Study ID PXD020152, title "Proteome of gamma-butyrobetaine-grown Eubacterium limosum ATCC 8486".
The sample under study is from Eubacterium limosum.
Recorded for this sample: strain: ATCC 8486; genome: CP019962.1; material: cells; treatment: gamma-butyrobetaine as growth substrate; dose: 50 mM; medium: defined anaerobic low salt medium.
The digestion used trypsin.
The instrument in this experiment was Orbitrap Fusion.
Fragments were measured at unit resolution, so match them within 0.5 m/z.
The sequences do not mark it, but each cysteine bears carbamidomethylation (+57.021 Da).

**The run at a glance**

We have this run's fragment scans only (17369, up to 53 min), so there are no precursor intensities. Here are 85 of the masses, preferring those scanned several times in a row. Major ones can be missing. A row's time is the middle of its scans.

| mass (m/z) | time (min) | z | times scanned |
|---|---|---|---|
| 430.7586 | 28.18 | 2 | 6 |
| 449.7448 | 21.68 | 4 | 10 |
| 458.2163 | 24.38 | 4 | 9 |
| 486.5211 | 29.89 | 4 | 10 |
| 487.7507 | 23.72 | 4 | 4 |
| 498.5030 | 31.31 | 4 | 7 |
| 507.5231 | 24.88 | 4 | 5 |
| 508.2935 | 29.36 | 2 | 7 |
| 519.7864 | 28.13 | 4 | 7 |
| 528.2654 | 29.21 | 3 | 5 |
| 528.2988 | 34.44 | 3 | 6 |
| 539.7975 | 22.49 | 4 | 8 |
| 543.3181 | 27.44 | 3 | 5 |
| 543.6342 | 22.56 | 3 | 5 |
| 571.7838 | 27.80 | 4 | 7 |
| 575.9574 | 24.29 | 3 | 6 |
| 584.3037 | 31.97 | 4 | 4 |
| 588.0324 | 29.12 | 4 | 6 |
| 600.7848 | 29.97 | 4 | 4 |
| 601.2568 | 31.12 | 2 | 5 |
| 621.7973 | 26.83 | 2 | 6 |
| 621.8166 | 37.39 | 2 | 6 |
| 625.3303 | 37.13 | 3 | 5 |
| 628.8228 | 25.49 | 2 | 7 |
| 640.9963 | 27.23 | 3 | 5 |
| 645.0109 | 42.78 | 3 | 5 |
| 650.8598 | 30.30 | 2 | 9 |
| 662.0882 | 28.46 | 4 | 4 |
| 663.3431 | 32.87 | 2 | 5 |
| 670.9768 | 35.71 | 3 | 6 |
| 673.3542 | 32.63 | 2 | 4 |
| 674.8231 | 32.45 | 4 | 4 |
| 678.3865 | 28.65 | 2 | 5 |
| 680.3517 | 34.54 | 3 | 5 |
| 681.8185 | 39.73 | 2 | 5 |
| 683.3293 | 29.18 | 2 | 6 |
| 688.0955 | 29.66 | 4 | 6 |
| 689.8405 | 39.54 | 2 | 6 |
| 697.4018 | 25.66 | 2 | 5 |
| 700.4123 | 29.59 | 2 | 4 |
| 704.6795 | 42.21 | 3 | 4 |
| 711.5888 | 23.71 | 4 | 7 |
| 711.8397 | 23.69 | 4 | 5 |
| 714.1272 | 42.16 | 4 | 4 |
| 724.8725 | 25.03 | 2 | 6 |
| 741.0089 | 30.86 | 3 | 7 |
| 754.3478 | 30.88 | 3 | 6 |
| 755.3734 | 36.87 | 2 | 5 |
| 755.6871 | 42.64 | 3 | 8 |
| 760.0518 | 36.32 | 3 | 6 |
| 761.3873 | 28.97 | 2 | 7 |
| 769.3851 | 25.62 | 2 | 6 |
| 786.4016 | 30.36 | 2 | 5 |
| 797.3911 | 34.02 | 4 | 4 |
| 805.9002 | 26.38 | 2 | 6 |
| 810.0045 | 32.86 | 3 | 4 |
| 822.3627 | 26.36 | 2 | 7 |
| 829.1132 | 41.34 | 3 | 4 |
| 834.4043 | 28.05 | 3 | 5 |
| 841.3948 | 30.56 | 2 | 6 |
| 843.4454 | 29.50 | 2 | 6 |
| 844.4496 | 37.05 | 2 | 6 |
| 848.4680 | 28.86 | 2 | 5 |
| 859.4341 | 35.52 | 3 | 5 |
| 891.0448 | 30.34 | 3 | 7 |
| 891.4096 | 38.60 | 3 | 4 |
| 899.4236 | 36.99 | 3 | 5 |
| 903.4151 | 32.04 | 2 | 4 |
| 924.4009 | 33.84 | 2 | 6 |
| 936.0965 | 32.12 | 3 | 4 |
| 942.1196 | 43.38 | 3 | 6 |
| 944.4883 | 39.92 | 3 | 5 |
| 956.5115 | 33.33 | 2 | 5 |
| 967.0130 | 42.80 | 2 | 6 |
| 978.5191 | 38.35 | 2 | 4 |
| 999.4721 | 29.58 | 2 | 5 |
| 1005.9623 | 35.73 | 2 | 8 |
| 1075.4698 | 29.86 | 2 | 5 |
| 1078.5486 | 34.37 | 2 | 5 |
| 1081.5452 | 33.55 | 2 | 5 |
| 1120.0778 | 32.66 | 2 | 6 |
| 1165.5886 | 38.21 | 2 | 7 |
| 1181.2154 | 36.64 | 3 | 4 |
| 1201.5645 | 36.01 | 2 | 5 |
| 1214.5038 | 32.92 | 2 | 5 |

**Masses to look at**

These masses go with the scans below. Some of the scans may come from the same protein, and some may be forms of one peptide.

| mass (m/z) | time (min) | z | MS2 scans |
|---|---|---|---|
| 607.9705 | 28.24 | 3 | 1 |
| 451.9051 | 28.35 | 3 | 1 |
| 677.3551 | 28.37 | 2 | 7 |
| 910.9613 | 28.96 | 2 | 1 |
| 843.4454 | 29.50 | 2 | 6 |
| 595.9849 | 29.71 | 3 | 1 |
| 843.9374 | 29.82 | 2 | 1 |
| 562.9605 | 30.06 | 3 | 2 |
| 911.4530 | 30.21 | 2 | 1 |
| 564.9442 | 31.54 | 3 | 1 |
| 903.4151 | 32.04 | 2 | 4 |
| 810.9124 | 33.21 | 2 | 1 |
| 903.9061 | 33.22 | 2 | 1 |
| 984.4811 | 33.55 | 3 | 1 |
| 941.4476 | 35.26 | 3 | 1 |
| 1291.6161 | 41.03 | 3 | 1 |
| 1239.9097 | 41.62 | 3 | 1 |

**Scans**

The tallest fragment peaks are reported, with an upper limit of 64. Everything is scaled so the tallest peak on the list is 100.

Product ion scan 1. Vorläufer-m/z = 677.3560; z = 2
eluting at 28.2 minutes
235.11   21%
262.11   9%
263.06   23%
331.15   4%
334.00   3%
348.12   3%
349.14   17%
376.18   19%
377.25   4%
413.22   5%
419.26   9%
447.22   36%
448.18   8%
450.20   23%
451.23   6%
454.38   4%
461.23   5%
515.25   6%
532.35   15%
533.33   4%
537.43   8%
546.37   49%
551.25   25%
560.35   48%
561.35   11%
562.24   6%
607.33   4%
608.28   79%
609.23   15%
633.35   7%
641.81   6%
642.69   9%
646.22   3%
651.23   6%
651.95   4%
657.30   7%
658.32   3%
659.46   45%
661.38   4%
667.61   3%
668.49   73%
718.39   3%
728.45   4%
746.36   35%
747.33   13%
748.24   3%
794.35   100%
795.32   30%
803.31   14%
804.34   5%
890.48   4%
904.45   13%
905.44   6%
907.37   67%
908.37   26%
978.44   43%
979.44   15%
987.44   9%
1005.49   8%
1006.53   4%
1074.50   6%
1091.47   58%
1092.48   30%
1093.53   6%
Fragment annotation:
262.11	y2
349.14	y3
450.20	y4
551.25	y5
608.28	y6
794.35	y8
907.37	y9
454.38	y9(2+)
978.44	y10
1091.47	y11
546.37	y11(2+)
263.06	b2
376.18	b3
447.22	b4
560.35	b5
746.36	b7
803.31	b8
904.45	b9
1005.49	b10
661.38	y7-H2O
657.30	b6-H2O
728.45	b7-H2O
987.44	b10-H2O
235.11	a2
348.12	a3
419.26	a4
532.35	a5
718.39	a7
668.49	precursor-H2O(2+)
377.25	b3 isotope
448.18	b4 isotope
451.23	y4 isotope
561.35	b5 isotope
609.23	y6 isotope
658.32	b6-H2O isotope
747.33	b7 isotope
795.32	y8 isotope
804.34	b8 isotope
905.44	b9 isotope
908.37	y9 isotope
979.44	y10 isotope
1006.53	b10 isotope
Interpretation: YVLALDAGTTSSR
Chance of being right: 99%
Competing matches: none

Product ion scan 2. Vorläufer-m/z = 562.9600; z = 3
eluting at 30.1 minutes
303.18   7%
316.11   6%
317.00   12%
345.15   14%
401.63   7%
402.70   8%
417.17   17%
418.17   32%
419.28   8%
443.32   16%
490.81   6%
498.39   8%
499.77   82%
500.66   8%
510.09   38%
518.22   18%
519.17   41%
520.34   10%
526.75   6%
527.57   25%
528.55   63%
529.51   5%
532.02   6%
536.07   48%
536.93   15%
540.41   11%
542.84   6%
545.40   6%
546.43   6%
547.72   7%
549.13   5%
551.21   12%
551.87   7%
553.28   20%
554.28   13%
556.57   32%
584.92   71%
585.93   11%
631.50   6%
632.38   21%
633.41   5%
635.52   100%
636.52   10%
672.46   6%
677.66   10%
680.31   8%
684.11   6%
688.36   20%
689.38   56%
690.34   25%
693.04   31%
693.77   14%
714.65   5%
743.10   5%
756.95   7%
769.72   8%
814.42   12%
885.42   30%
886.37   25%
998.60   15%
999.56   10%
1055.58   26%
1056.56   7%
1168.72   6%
Fragment annotation:
303.18	y2
418.17	y3
519.17	y4
632.38	y5
689.38	y6
345.15	y6(2+)
680.31	y13(2+)
814.42	b9
885.42	b10
443.32	b10(2+)
998.60	b11
499.77	b11(2+)
1055.58	b12
528.55	b12(2+)
1168.72	b13
584.92	b13(2+)
635.52	b14(2+)
693.04	b15(2+)
490.81	b11-H2O(2+)
419.28	y3 isotope
520.34	y4 isotope
633.41	y5 isotope
690.34	y6 isotope
999.56	b11 isotope
1056.56	b12 isotope
Interpretation: VGATADDIAAIGITN[+0.9840]QR
Chance of being right: 95%
Competing matches: none

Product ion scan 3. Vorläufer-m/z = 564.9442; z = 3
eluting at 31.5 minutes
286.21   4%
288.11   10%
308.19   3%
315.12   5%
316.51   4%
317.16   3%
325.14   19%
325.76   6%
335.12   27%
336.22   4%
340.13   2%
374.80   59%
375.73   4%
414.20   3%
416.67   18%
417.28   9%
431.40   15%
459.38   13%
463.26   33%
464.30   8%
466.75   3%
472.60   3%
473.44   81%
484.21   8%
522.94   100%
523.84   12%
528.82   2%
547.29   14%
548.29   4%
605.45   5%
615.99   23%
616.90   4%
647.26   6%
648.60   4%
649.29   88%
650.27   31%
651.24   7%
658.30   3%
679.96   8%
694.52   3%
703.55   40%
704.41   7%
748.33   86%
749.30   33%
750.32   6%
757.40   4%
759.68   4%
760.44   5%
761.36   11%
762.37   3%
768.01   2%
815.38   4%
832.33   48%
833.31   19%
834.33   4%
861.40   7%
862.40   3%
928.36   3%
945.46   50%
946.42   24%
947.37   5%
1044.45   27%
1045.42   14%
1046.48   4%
Fragment annotation:
335.12	y2
463.26	y3
649.29	y4
325.14	y4(2+)
748.33	y5
374.80	y5(2+)
861.40	y6
431.40	y6(2+)
466.75	y7(2+)
605.45	y9(2+)
703.55	y11(2+)
768.01	y12(2+)
288.11	b3
484.21	b5
647.26	b6
761.36	b7
832.33	b8
416.67	b8(2+)
945.46	b9
473.44	b9(2+)
1044.45	b10
522.94	b10(2+)
615.99	b11(2+)
679.96	b12(2+)
317.16	y2-H2O
815.38	b8-NH3
464.30	y3 isotope
650.27	y4 isotope
749.30	y5 isotope
762.37	b7 isotope
833.31	b8 isotope
862.40	y6 isotope
946.42	b9 isotope
1045.42	b10 isotope
Interpretation: TGEPVYNAIVWQCR
Chance of being right: 99%
Competing matches: none

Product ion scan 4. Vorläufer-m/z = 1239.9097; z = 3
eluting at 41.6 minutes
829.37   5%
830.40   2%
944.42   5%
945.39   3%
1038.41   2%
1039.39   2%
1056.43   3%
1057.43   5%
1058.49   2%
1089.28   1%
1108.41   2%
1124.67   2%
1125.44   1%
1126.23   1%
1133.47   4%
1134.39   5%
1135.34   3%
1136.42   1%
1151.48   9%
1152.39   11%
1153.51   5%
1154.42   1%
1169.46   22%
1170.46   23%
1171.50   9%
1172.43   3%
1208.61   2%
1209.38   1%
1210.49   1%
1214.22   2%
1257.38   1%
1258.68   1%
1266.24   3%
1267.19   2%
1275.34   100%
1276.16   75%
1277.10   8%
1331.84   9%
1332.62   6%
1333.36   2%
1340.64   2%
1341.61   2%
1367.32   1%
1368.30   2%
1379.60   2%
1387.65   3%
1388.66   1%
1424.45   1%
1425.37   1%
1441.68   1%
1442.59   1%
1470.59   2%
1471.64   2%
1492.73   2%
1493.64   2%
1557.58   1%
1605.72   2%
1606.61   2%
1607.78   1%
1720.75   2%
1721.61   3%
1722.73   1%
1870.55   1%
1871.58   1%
Fragment annotation:
829.37	y7
944.42	y8
1057.43	y9
1170.46	y10
1340.64	y12
1275.34	y23(2+)
1331.84	y24(2+)
1056.43	b10
1169.46	b11
1387.65	b26(2+)
1493.64	b28(2+)
1720.75	y31-H2O(2+)
1038.41	b10-H2O
1151.48	b11-H2O
1152.39	b11-NH3
830.40	y7 isotope
945.39	y8 isotope
1058.49	y9 isotope
1171.50	y10 isotope
1341.61	y12 isotope
Interpretation: TASYADDFNAIPGFADYVQDN[+0.9840]TGLILDPYFSSTK
Chance of being right: 50%
Competing matches: TASYADDFNAIPGFADYVQ[+0.9840]DNTGLILDPYFSSTK (25%)
The site of the modification is ambiguous.

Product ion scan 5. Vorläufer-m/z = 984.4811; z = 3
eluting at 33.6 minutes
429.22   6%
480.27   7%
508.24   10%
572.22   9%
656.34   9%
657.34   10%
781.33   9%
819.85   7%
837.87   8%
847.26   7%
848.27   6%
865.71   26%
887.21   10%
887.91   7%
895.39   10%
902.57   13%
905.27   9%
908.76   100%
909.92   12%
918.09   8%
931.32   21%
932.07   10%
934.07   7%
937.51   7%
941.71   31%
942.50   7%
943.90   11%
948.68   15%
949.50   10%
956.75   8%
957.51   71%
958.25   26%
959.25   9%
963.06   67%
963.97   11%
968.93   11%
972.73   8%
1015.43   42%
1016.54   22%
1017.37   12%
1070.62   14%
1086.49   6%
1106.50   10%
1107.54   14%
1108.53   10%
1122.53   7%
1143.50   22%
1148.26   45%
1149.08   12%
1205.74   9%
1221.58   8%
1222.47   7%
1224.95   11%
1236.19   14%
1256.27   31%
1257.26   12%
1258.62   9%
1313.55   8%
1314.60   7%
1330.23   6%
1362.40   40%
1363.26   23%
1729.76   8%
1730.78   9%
Fragment annotation:
480.27	y4
781.33	y6
1015.43	y8
508.24	y8(2+)
1086.49	y9
1143.50	y10
572.22	y10(2+)
657.34	y12(2+)
1729.76	y16
865.71	y16(2+)
1148.26	y21(2+)
1205.74	y22(2+)
1256.27	y23(2+)
837.87	y23(3+)
1362.40	y25(2+)
908.76	y25(3+)
941.71	y26(3+)
656.34	b6
1122.53	b10
1221.58	b11
819.85	b15(2+)
968.93	b19(2+)
1236.19	b23(2+)
957.51	b9-H2O
895.39	b17-H2O(2+)
902.57	b25(3+) or y25-H2O(3+)
1313.55	y12 or y24(2+)
1016.54	y8 isotope
1222.47	b11 isotope
1730.78	y16 isotope
Interpretation: KVPDTN[+0.9840]GVYM[+15.9949]VPAFTGLGAPHWDAYAR isolated at M+1
Chance of being right: 90%
Competing matches: none

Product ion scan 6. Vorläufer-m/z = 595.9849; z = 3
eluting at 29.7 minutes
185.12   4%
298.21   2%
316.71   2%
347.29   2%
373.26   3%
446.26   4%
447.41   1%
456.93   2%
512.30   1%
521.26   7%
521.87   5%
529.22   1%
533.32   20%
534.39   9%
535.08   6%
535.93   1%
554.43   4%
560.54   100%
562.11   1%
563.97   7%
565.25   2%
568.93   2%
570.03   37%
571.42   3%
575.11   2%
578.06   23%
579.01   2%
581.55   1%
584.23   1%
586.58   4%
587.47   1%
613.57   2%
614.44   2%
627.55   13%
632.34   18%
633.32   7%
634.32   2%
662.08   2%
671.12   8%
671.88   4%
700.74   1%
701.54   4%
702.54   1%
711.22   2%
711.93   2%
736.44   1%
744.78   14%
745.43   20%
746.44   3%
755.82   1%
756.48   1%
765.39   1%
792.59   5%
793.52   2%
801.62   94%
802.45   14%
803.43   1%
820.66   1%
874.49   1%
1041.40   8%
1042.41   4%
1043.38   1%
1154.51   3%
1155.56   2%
Fragment annotation:
347.29	y3
446.26	y4
533.32	y5
632.34	y6
316.71	y6(2+)
745.43	y7
373.26	y7(2+)
874.49	y8
744.78	y13(2+)
801.62	y14(2+)
185.12	b2
298.21	b3
1041.40	b9
521.26	b9(2+)
1154.51	b10
578.06	b10(2+)
627.55	b11(2+)
792.59	y14-H2O(2+)
447.41	y4 isotope
534.39	y5 isotope
633.32	y6 isotope
746.44	y7 isotope
1042.41	b9 isotope
1155.56	b10 isotope
Interpretation: AILFNHESEIVSVAQ[+0.9840]K
Chance of being right: 95%
Competing matches: none

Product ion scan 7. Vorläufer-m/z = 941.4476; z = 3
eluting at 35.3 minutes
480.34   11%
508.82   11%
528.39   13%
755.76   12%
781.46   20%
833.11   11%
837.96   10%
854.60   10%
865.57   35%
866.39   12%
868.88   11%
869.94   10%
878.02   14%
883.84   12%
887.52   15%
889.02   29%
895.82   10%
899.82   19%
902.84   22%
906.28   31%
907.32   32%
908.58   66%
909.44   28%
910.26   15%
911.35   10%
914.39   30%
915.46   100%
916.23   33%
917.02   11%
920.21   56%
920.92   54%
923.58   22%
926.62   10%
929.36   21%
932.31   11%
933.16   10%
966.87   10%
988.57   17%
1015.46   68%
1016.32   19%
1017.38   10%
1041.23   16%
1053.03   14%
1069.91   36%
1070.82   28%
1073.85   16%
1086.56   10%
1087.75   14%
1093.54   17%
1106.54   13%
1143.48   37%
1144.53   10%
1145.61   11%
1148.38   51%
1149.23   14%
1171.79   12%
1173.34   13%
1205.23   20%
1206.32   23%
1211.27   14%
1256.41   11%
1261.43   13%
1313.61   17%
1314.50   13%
Fragment annotation:
480.34	y4
1015.46	y8
1086.56	y9
1143.48	y10
865.57	y16(2+)
988.57	y18(2+)
1069.91	y19(2+)
1148.38	y21(2+)
837.96	y23(3+)
908.58	y25(3+)
528.39	b5
1093.54	b10
1261.43	b12
868.88	b17(2+)
781.46	y6 or y14(2+)
1256.41	y23(2+) or y11
1313.61	y12 or y24(2+)
1016.32	y8 isotope
1144.53	y10 isotope
Interpretation: VPDTN[+0.9840]GVYM[+15.9949]VPAFTGLGAPHWDAYAR
Chance of being right: 85%
Competing matches: none

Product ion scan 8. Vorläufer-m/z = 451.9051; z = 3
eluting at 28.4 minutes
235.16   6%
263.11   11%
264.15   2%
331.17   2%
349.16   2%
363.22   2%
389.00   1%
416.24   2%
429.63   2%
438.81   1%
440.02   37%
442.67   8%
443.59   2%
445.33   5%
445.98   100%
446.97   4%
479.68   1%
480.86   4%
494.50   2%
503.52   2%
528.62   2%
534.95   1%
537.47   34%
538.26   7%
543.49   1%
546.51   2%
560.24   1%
Fragment annotation:
263.11	b2
445.33	y9-H2O(2+)
480.86	y10-H2O(2+)
235.16	a2
537.47	y11-H2O(2+) or b11-H2O(2+)
445.98	precursor-H2O(3+)
Interpretation: YVLALDAGTTSSR
Chance of being right: 90%
Competing matches: none

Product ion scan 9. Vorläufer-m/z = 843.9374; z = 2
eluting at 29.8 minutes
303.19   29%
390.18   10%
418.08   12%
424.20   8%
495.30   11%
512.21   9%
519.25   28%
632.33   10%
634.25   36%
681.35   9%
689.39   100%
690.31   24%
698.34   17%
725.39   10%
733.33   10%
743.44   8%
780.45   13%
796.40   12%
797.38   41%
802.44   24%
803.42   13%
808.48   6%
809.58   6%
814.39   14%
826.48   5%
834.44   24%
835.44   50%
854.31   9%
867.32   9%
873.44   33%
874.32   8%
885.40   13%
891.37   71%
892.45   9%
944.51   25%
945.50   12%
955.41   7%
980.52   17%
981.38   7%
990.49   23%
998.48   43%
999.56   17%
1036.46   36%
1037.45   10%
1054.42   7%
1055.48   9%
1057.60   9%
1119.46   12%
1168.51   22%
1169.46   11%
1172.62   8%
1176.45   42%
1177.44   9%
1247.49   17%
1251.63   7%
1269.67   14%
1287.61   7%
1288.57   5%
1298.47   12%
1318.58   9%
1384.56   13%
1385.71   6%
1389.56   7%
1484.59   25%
The same neutral mass as scan 2, in a different charge state and at about the same time. Recurring here: that scan's b11, b12, b13, y2, y3, y4, y5 and y6.
Fragment annotation:
303.19	y2
418.08	y3
519.25	y4
632.33	y5
689.39	y6
802.44	y7
873.44	y8
944.51	y9
1057.60	y10
1172.62	y11
1287.61	y12
743.44	b8
814.39	b9
885.40	b10
998.48	b11
1055.48	b12
1168.51	b13
1269.67	b14
1384.56	b15
725.39	b8-H2O
796.40	b9-H2O
867.32	b10-H2O
980.52	b11-H2O
1251.63	b14-H2O
690.31	y6 isotope
803.42	y7 isotope
874.32	y8 isotope
945.50	y9 isotope
981.38	b11-H2O isotope
999.56	b11 isotope
1169.46	b13 isotope
1288.57	y12 isotope
1385.71	b15 isotope
Interpretation: VGATADDIAAIGITN[+0.9840]QR
Chance of being right: 95%
Competing matches: none

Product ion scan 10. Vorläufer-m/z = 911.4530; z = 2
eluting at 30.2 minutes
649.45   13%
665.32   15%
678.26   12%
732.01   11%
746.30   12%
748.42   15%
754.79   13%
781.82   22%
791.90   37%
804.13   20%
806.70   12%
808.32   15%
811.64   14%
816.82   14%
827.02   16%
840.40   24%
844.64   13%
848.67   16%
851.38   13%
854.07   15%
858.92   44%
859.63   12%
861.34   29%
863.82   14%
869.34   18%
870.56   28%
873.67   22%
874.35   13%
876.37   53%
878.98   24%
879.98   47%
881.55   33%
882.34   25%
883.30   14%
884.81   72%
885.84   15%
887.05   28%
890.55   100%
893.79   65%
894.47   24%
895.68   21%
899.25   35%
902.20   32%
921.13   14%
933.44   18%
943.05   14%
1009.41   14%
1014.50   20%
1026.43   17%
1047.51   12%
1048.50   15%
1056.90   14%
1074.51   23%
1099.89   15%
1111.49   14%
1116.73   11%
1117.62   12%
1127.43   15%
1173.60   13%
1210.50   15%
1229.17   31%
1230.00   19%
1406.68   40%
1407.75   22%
Compared with scan 3, the neutral mass is about 129.08 Da heavier. Shared peaks include that scan's y4, y5 and y6. Shifted by that mass: scan 3's b7 to 890.55 (b8 here), b9 to 1074.51 (b10 here), b10 to 1173.60 (b11 here).
Fragment annotation:
649.45	y4
748.42	y5
861.34	y6
1047.51	y8
1210.50	y9
1406.68	y11
890.55	b8
1074.51	b10
1173.60	b11
902.20	precursor-H2O(2+)
1407.75	y11 isotope
Interpretation: KTGEPVYN[+0.9840]AIVWQCR
Chance of being right: 90%
Competing matches: none

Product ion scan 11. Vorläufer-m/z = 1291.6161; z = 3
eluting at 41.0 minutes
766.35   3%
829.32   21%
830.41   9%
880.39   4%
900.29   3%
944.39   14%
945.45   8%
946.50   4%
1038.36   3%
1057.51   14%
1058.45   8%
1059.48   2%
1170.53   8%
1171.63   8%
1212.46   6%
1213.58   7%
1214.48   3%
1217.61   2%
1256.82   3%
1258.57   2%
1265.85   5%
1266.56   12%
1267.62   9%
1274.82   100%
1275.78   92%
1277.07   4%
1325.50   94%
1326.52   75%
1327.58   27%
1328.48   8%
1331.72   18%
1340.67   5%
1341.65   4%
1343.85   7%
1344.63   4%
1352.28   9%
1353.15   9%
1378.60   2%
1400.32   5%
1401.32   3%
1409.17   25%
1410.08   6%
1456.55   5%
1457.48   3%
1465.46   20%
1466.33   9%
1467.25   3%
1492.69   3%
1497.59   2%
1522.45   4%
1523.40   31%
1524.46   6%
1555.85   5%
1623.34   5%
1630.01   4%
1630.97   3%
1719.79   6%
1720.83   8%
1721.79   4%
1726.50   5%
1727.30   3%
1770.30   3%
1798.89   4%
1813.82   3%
Fragment annotation:
829.32	y7
944.39	y8
1057.51	y9
1170.53	y10
1340.67	y12
1555.85	y14
1798.89	y16
1274.82	y23(2+)
880.39	b8
1212.46	b11
1325.50	b12
1352.28	b25(2+)
1465.46	b27(2+)
1266.56	y11-NH3
830.41	y7 isotope
945.45	y8 isotope
1058.45	y9 isotope
1267.62	y11-NH3 isotope
1326.52	b12 isotope
1341.65	y12 isotope
Interpretation: RTASYADDFNAIPGFADYVQDNTGLILDPYFSSTK
Chance of being right: 90%
Competing matches: none

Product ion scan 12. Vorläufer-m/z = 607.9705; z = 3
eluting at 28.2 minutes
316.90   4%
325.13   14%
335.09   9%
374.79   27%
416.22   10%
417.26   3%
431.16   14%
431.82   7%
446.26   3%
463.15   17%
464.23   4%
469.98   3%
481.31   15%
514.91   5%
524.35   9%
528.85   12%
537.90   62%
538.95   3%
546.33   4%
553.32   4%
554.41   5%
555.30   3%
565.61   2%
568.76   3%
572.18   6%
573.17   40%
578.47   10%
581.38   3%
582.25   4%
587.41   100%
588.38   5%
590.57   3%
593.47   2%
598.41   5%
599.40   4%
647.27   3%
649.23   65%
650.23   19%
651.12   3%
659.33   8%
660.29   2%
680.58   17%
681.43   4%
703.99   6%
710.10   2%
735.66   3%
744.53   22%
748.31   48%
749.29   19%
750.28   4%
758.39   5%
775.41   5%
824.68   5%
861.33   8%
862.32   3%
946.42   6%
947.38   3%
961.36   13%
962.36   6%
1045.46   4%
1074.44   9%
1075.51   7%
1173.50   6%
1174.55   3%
Same neutral mass as scan 10, in a different charge state, but 2 min earlier. Shared peaks include scan 10's b10, b11, y4, y5 and y6.
Fragment annotation:
335.09	y2
463.15	y3
649.23	y4
325.13	y4(2+)
748.31	y5
374.79	y5(2+)
861.33	y6
431.16	y6(2+)
524.35	y8(2+)
703.99	y11(2+)
416.22	b4
775.41	b7
961.36	b9
481.31	b9(2+)
1074.44	b10
537.90	b10(2+)
1173.50	b11
587.41	b11(2+)
680.58	b12(2+)
744.53	b13(2+)
528.85	b10-H2O(2+)
578.47	b11-H2O(2+)
417.26	b4 isotope
464.23	y3 isotope
650.23	y4 isotope
749.29	y5 isotope
862.32	y6 isotope
962.36	b9 isotope
1075.51	b10 isotope
1174.55	b11 isotope
Interpretation: KTGEPVYN[+0.9840]AIVWQCR
Chance of being right: 95%
Competing matches: none

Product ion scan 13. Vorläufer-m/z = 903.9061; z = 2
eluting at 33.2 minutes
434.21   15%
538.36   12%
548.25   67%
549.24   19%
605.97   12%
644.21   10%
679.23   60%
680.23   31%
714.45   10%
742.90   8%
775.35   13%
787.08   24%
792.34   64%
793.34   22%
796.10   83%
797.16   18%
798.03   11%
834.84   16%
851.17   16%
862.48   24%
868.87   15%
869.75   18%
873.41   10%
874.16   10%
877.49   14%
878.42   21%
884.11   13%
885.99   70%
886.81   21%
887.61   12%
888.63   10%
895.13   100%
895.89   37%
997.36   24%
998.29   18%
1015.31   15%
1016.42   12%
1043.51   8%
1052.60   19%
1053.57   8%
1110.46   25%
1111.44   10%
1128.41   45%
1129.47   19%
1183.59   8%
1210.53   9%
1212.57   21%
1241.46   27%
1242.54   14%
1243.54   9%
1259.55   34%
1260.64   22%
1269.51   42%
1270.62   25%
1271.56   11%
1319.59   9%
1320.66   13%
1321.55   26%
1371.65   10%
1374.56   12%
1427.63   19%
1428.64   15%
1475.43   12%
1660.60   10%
Fragment annotation:
434.21	y4
548.25	y5
679.23	y6
792.34	y7
1052.60	y9
1212.57	y10
1269.51	y11
1427.63	y13
714.45	y13(2+)
796.10	y14(2+)
1015.31	b9
1128.41	b10
1259.55	b11
1660.60	b15
775.35	y7-NH3
997.36	b9-H2O
1110.46	b10-H2O
1241.46	b11-H2O
895.13	precursor-H2O(2+)
549.24	y5 isotope
680.23	y6 isotope
793.34	y7 isotope
998.29	b9-H2O isotope
1016.42	b9 isotope
1053.57	y9 isotope
1129.47	b10 isotope
1242.54	b11-H2O isotope
1260.64	b11 isotope
1270.62	y11 isotope
1428.64	y13 isotope
Interpretation: N[+0.9840]TYGTGCFLLMNTGEK
Chance of being right: 95%
Competing matches: none

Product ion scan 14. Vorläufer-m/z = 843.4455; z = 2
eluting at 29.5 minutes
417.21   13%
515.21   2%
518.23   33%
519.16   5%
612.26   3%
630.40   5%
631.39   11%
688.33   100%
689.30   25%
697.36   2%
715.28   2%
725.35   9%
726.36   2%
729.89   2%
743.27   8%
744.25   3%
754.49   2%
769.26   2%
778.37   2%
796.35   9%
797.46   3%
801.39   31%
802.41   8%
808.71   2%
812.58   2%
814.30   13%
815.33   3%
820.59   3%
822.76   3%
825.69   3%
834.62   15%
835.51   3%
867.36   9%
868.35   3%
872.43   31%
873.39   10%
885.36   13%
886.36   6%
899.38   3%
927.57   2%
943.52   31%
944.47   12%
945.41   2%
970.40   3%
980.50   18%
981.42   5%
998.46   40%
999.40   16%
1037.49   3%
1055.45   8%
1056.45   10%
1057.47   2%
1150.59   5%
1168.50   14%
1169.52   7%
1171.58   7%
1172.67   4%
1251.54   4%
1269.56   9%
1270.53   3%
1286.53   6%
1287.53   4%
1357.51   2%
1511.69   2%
Against scan 2, this peptide measures about 0.98 Da lighter. The peaks in common include scan 2's b9, b10, b11, b12 and b13.
Fragment annotation:
417.21	y3
518.23	y4
631.39	y5
688.33	y6
801.39	y7
872.43	y8
943.52	y9
1056.45	y10
1171.58	y11
1286.53	y12
729.89	y14(2+)
515.21	b6
743.27	b8
814.30	b9
885.36	b10
998.46	b11
1055.45	b12
1168.50	b13
1269.56	b14
612.26	b7-H2O
725.35	b8-H2O
796.35	b9-H2O
867.36	b10-H2O
980.50	b11-H2O
1037.49	b12-H2O
1150.59	b13-H2O
1251.54	b14-H2O
715.28	a8
834.62	precursor-H2O(2+)
519.16	y4 isotope
689.30	y6 isotope
726.36	b8-H2O isotope
744.25	b8 isotope
797.46	b9-H2O isotope
802.41	y7 isotope
815.33	b9 isotope
873.39	y8 isotope
886.36	b10 isotope
944.47	y9 isotope
981.42	b11-H2O isotope
999.40	b11 isotope
1057.47	y10 isotope
1169.52	b13 isotope
1172.67	y11 isotope
1270.53	b14 isotope
1287.53	y12 isotope
Interpretation: VGATADDIAAIGITNQR
Chance of being right: 99%
Competing matches: none

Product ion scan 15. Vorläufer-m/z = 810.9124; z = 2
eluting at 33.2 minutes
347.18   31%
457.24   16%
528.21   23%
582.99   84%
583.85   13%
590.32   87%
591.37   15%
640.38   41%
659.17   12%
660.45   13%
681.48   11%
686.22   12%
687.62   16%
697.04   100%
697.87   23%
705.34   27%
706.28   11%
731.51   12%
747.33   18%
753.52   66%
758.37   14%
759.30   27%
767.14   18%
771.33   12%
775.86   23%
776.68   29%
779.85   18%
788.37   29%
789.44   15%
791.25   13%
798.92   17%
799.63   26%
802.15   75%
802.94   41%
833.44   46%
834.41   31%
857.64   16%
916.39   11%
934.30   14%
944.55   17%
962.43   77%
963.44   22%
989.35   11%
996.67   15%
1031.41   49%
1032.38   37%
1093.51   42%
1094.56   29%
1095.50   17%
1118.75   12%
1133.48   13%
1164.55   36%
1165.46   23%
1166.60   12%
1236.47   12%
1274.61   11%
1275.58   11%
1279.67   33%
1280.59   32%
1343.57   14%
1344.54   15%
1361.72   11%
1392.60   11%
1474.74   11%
Fragment annotation:
347.18	y3
590.32	y6
705.34	y7
833.44	y8
962.43	y9
1093.51	y10
1164.55	y11
582.99	y11(2+)
1279.67	y12
640.38	y12(2+)
1392.60	y13
697.04	y13(2+)
753.52	y14(2+)
457.24	b4
528.21	b5
659.17	b6
788.37	b7
916.39	b8
1031.41	b9
1274.61	b12
1361.72	b13
681.48	b13(2+)
1474.74	b14
1343.57	b13-H2O
1344.54	b13-NH3
802.15	precursor-H2O(2+)
591.37	y6 isotope
706.28	y7 isotope
789.44	b7 isotope
834.41	y8 isotope
963.44	y9 isotope
1032.38	b9 isotope
1094.56	y10 isotope
1165.46	y11 isotope
1275.58	b12 isotope
1280.59	y12 isotope
Interpretation: DILDAMEKDSGVSLK
Chance of being right: 99%
Competing matches: none

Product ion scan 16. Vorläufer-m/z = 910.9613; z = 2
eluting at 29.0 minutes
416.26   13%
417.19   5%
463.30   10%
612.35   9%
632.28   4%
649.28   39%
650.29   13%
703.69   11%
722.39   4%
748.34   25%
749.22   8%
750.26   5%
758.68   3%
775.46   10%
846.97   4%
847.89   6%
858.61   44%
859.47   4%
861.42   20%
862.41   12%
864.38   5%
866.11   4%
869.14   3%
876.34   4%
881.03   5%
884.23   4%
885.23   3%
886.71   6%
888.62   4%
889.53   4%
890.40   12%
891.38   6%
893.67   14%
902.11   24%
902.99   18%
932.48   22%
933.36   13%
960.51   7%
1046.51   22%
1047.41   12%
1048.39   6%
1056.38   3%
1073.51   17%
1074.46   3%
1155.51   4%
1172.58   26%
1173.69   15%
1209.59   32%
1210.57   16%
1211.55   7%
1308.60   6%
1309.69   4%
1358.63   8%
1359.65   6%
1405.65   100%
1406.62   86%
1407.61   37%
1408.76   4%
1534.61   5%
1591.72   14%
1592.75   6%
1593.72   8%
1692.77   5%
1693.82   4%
Compared with scan 12, this peptide measures about 0.98 Da lighter. Shared peaks include that scan's b4, b7, y3, y4, y5, y6 and y11(2+).
Fragment annotation:
463.30	y3
649.28	y4
748.34	y5
861.42	y6
932.48	y7
1046.51	y8
1209.59	y9
1308.60	y10
1405.65	y11
703.69	y11(2+)
1534.61	y12
1591.72	y13
1692.77	y14
846.97	y14(2+)
416.26	b4
612.35	b6
775.46	b7
889.53	b8
960.51	b9
1073.51	b10
1172.58	b11
1358.63	b12
632.28	y4-NH3
1155.51	b11-NH3
902.11	precursor-H2O(2+)
417.19	b4 isotope
650.29	y4 isotope
749.22	y5 isotope
862.41	y6 isotope
933.36	y7 isotope
1047.41	y8 isotope
1074.46	b10 isotope
1173.69	b11 isotope
1210.57	y9 isotope
1309.69	y10 isotope
1359.65	b12 isotope
1406.62	y11 isotope
1592.75	y13 isotope
1693.82	y14 isotope
Interpretation: KTGEPVYNAIVWQCR
Chance of being right: 99%
Competing matches: none

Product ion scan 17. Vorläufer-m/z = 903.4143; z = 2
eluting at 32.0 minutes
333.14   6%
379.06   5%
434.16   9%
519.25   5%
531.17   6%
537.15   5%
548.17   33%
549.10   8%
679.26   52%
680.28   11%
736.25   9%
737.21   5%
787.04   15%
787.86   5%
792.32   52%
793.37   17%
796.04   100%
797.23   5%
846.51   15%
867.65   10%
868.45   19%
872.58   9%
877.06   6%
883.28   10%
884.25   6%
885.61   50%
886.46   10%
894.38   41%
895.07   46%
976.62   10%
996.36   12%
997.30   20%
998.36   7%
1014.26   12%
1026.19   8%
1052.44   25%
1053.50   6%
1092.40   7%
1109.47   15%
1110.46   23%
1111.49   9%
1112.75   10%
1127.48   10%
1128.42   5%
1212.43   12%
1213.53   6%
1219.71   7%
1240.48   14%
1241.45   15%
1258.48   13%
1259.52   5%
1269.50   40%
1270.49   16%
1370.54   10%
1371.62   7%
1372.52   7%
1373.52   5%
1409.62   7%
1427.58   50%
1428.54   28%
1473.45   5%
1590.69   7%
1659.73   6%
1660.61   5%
Relative to scan 13, the neutral mass is about 0.98 Da lighter. Shared peaks include scan 13's y5, y6, y7, y9, y10, y11, y13 and y14(2+).
Fragment annotation:
333.14	y3
434.16	y4
548.17	y5
679.26	y6
792.32	y7
1052.44	y9
1212.43	y10
1269.50	y11
1370.54	y12
1427.58	y13
1590.69	y14
796.04	y14(2+)
846.51	y15(2+)
379.06	b3
537.15	b5
1014.26	b9
1127.48	b10
1258.48	b11
1372.52	b12
1473.45	b13
1659.73	b15
531.17	y5-NH3
1409.62	y13-H2O
519.25	b5-H2O
736.25	b7-H2O
883.28	b8-H2O
996.36	b9-H2O
997.30	b9-NH3
1109.47	b10-H2O
1110.46	b10-NH3
1240.48	b11-H2O
1241.45	b11-NH3
894.38	precursor-H2O(2+)
549.10	y5 isotope
680.28	y6 isotope
793.37	y7 isotope
998.36	b9-NH3 isotope
1053.50	y9 isotope
1111.49	b10-NH3 isotope
1128.42	b10 isotope
1213.53	y10 isotope
1259.52	b11 isotope
1270.49	y11 isotope
1371.62	y12 isotope
1373.52	b12 isotope
1428.54	y13 isotope
1660.61	b15 isotope
Interpretation: NTYGTGCFLLMNTGEK
Chance of being right: 99%
Competing matches: none

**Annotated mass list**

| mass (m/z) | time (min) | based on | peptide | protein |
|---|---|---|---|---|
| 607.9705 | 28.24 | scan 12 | KTGEPVYN[+0.9840]AIVWQCR | glpK |
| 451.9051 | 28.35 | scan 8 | YVLALDAGTTSSR | glpK |
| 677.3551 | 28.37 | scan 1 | YVLALDAGTTSSR | glpK |
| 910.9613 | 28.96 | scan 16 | KTGEPVYNAIVWQCR | glpK |
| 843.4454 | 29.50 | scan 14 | VGATADDIAAIGITNQR | glpK |
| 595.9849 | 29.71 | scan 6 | AILFNHESEIVSVAQ[+0.9840]K | glpK |
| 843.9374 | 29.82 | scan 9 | VGATADDIAAIGITN[+0.9840]QR | glpK |
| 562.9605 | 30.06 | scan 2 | VGATADDIAAIGITN[+0.9840]QR | glpK |
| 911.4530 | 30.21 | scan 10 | KTGEPVYN[+0.9840]AIVWQCR | glpK |
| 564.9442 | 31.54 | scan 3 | TGEPVYNAIVWQCR | glpK |
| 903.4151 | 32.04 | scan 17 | NTYGTGCFLLMNTGEK | glpK |
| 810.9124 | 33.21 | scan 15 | DILDAMEKDSGVSLK | glpK |
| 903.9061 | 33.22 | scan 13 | N[+0.9840]TYGTGCFLLMNTGEK | glpK |
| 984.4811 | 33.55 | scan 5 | KVPDTN[+0.9840]GVYM[+15.9949]VPAFTGLGAPHWDAYAR isolated at M+1 | glpK |
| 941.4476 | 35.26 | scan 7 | VPDTN[+0.9840]GVYM[+15.9949]VPAFTGLGAPHWDAYAR | glpK |
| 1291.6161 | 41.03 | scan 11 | RTASYADDFNAIPGFADYVQDNTGLILDPYFSSTK | glpK |
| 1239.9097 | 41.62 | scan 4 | TASYADDFNAIPGFADYVQDN[+0.9840]TGLILDPYFSSTK (uncertain) | glpK, if the peptide is right |

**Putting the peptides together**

- Scans 1, 2, 3, 5, 6, 7, 8, 9, 10, 11, 12, 13, 14, 15, 16 and 17: 10 peptides of Glycerol kinase (glpK, A0AAC9W3D5). These scans cover residues 5-33, 67-83, 92-141, 261-276, 333-359 and 388-402 of its 498 residues. Scan 4 may belong here too.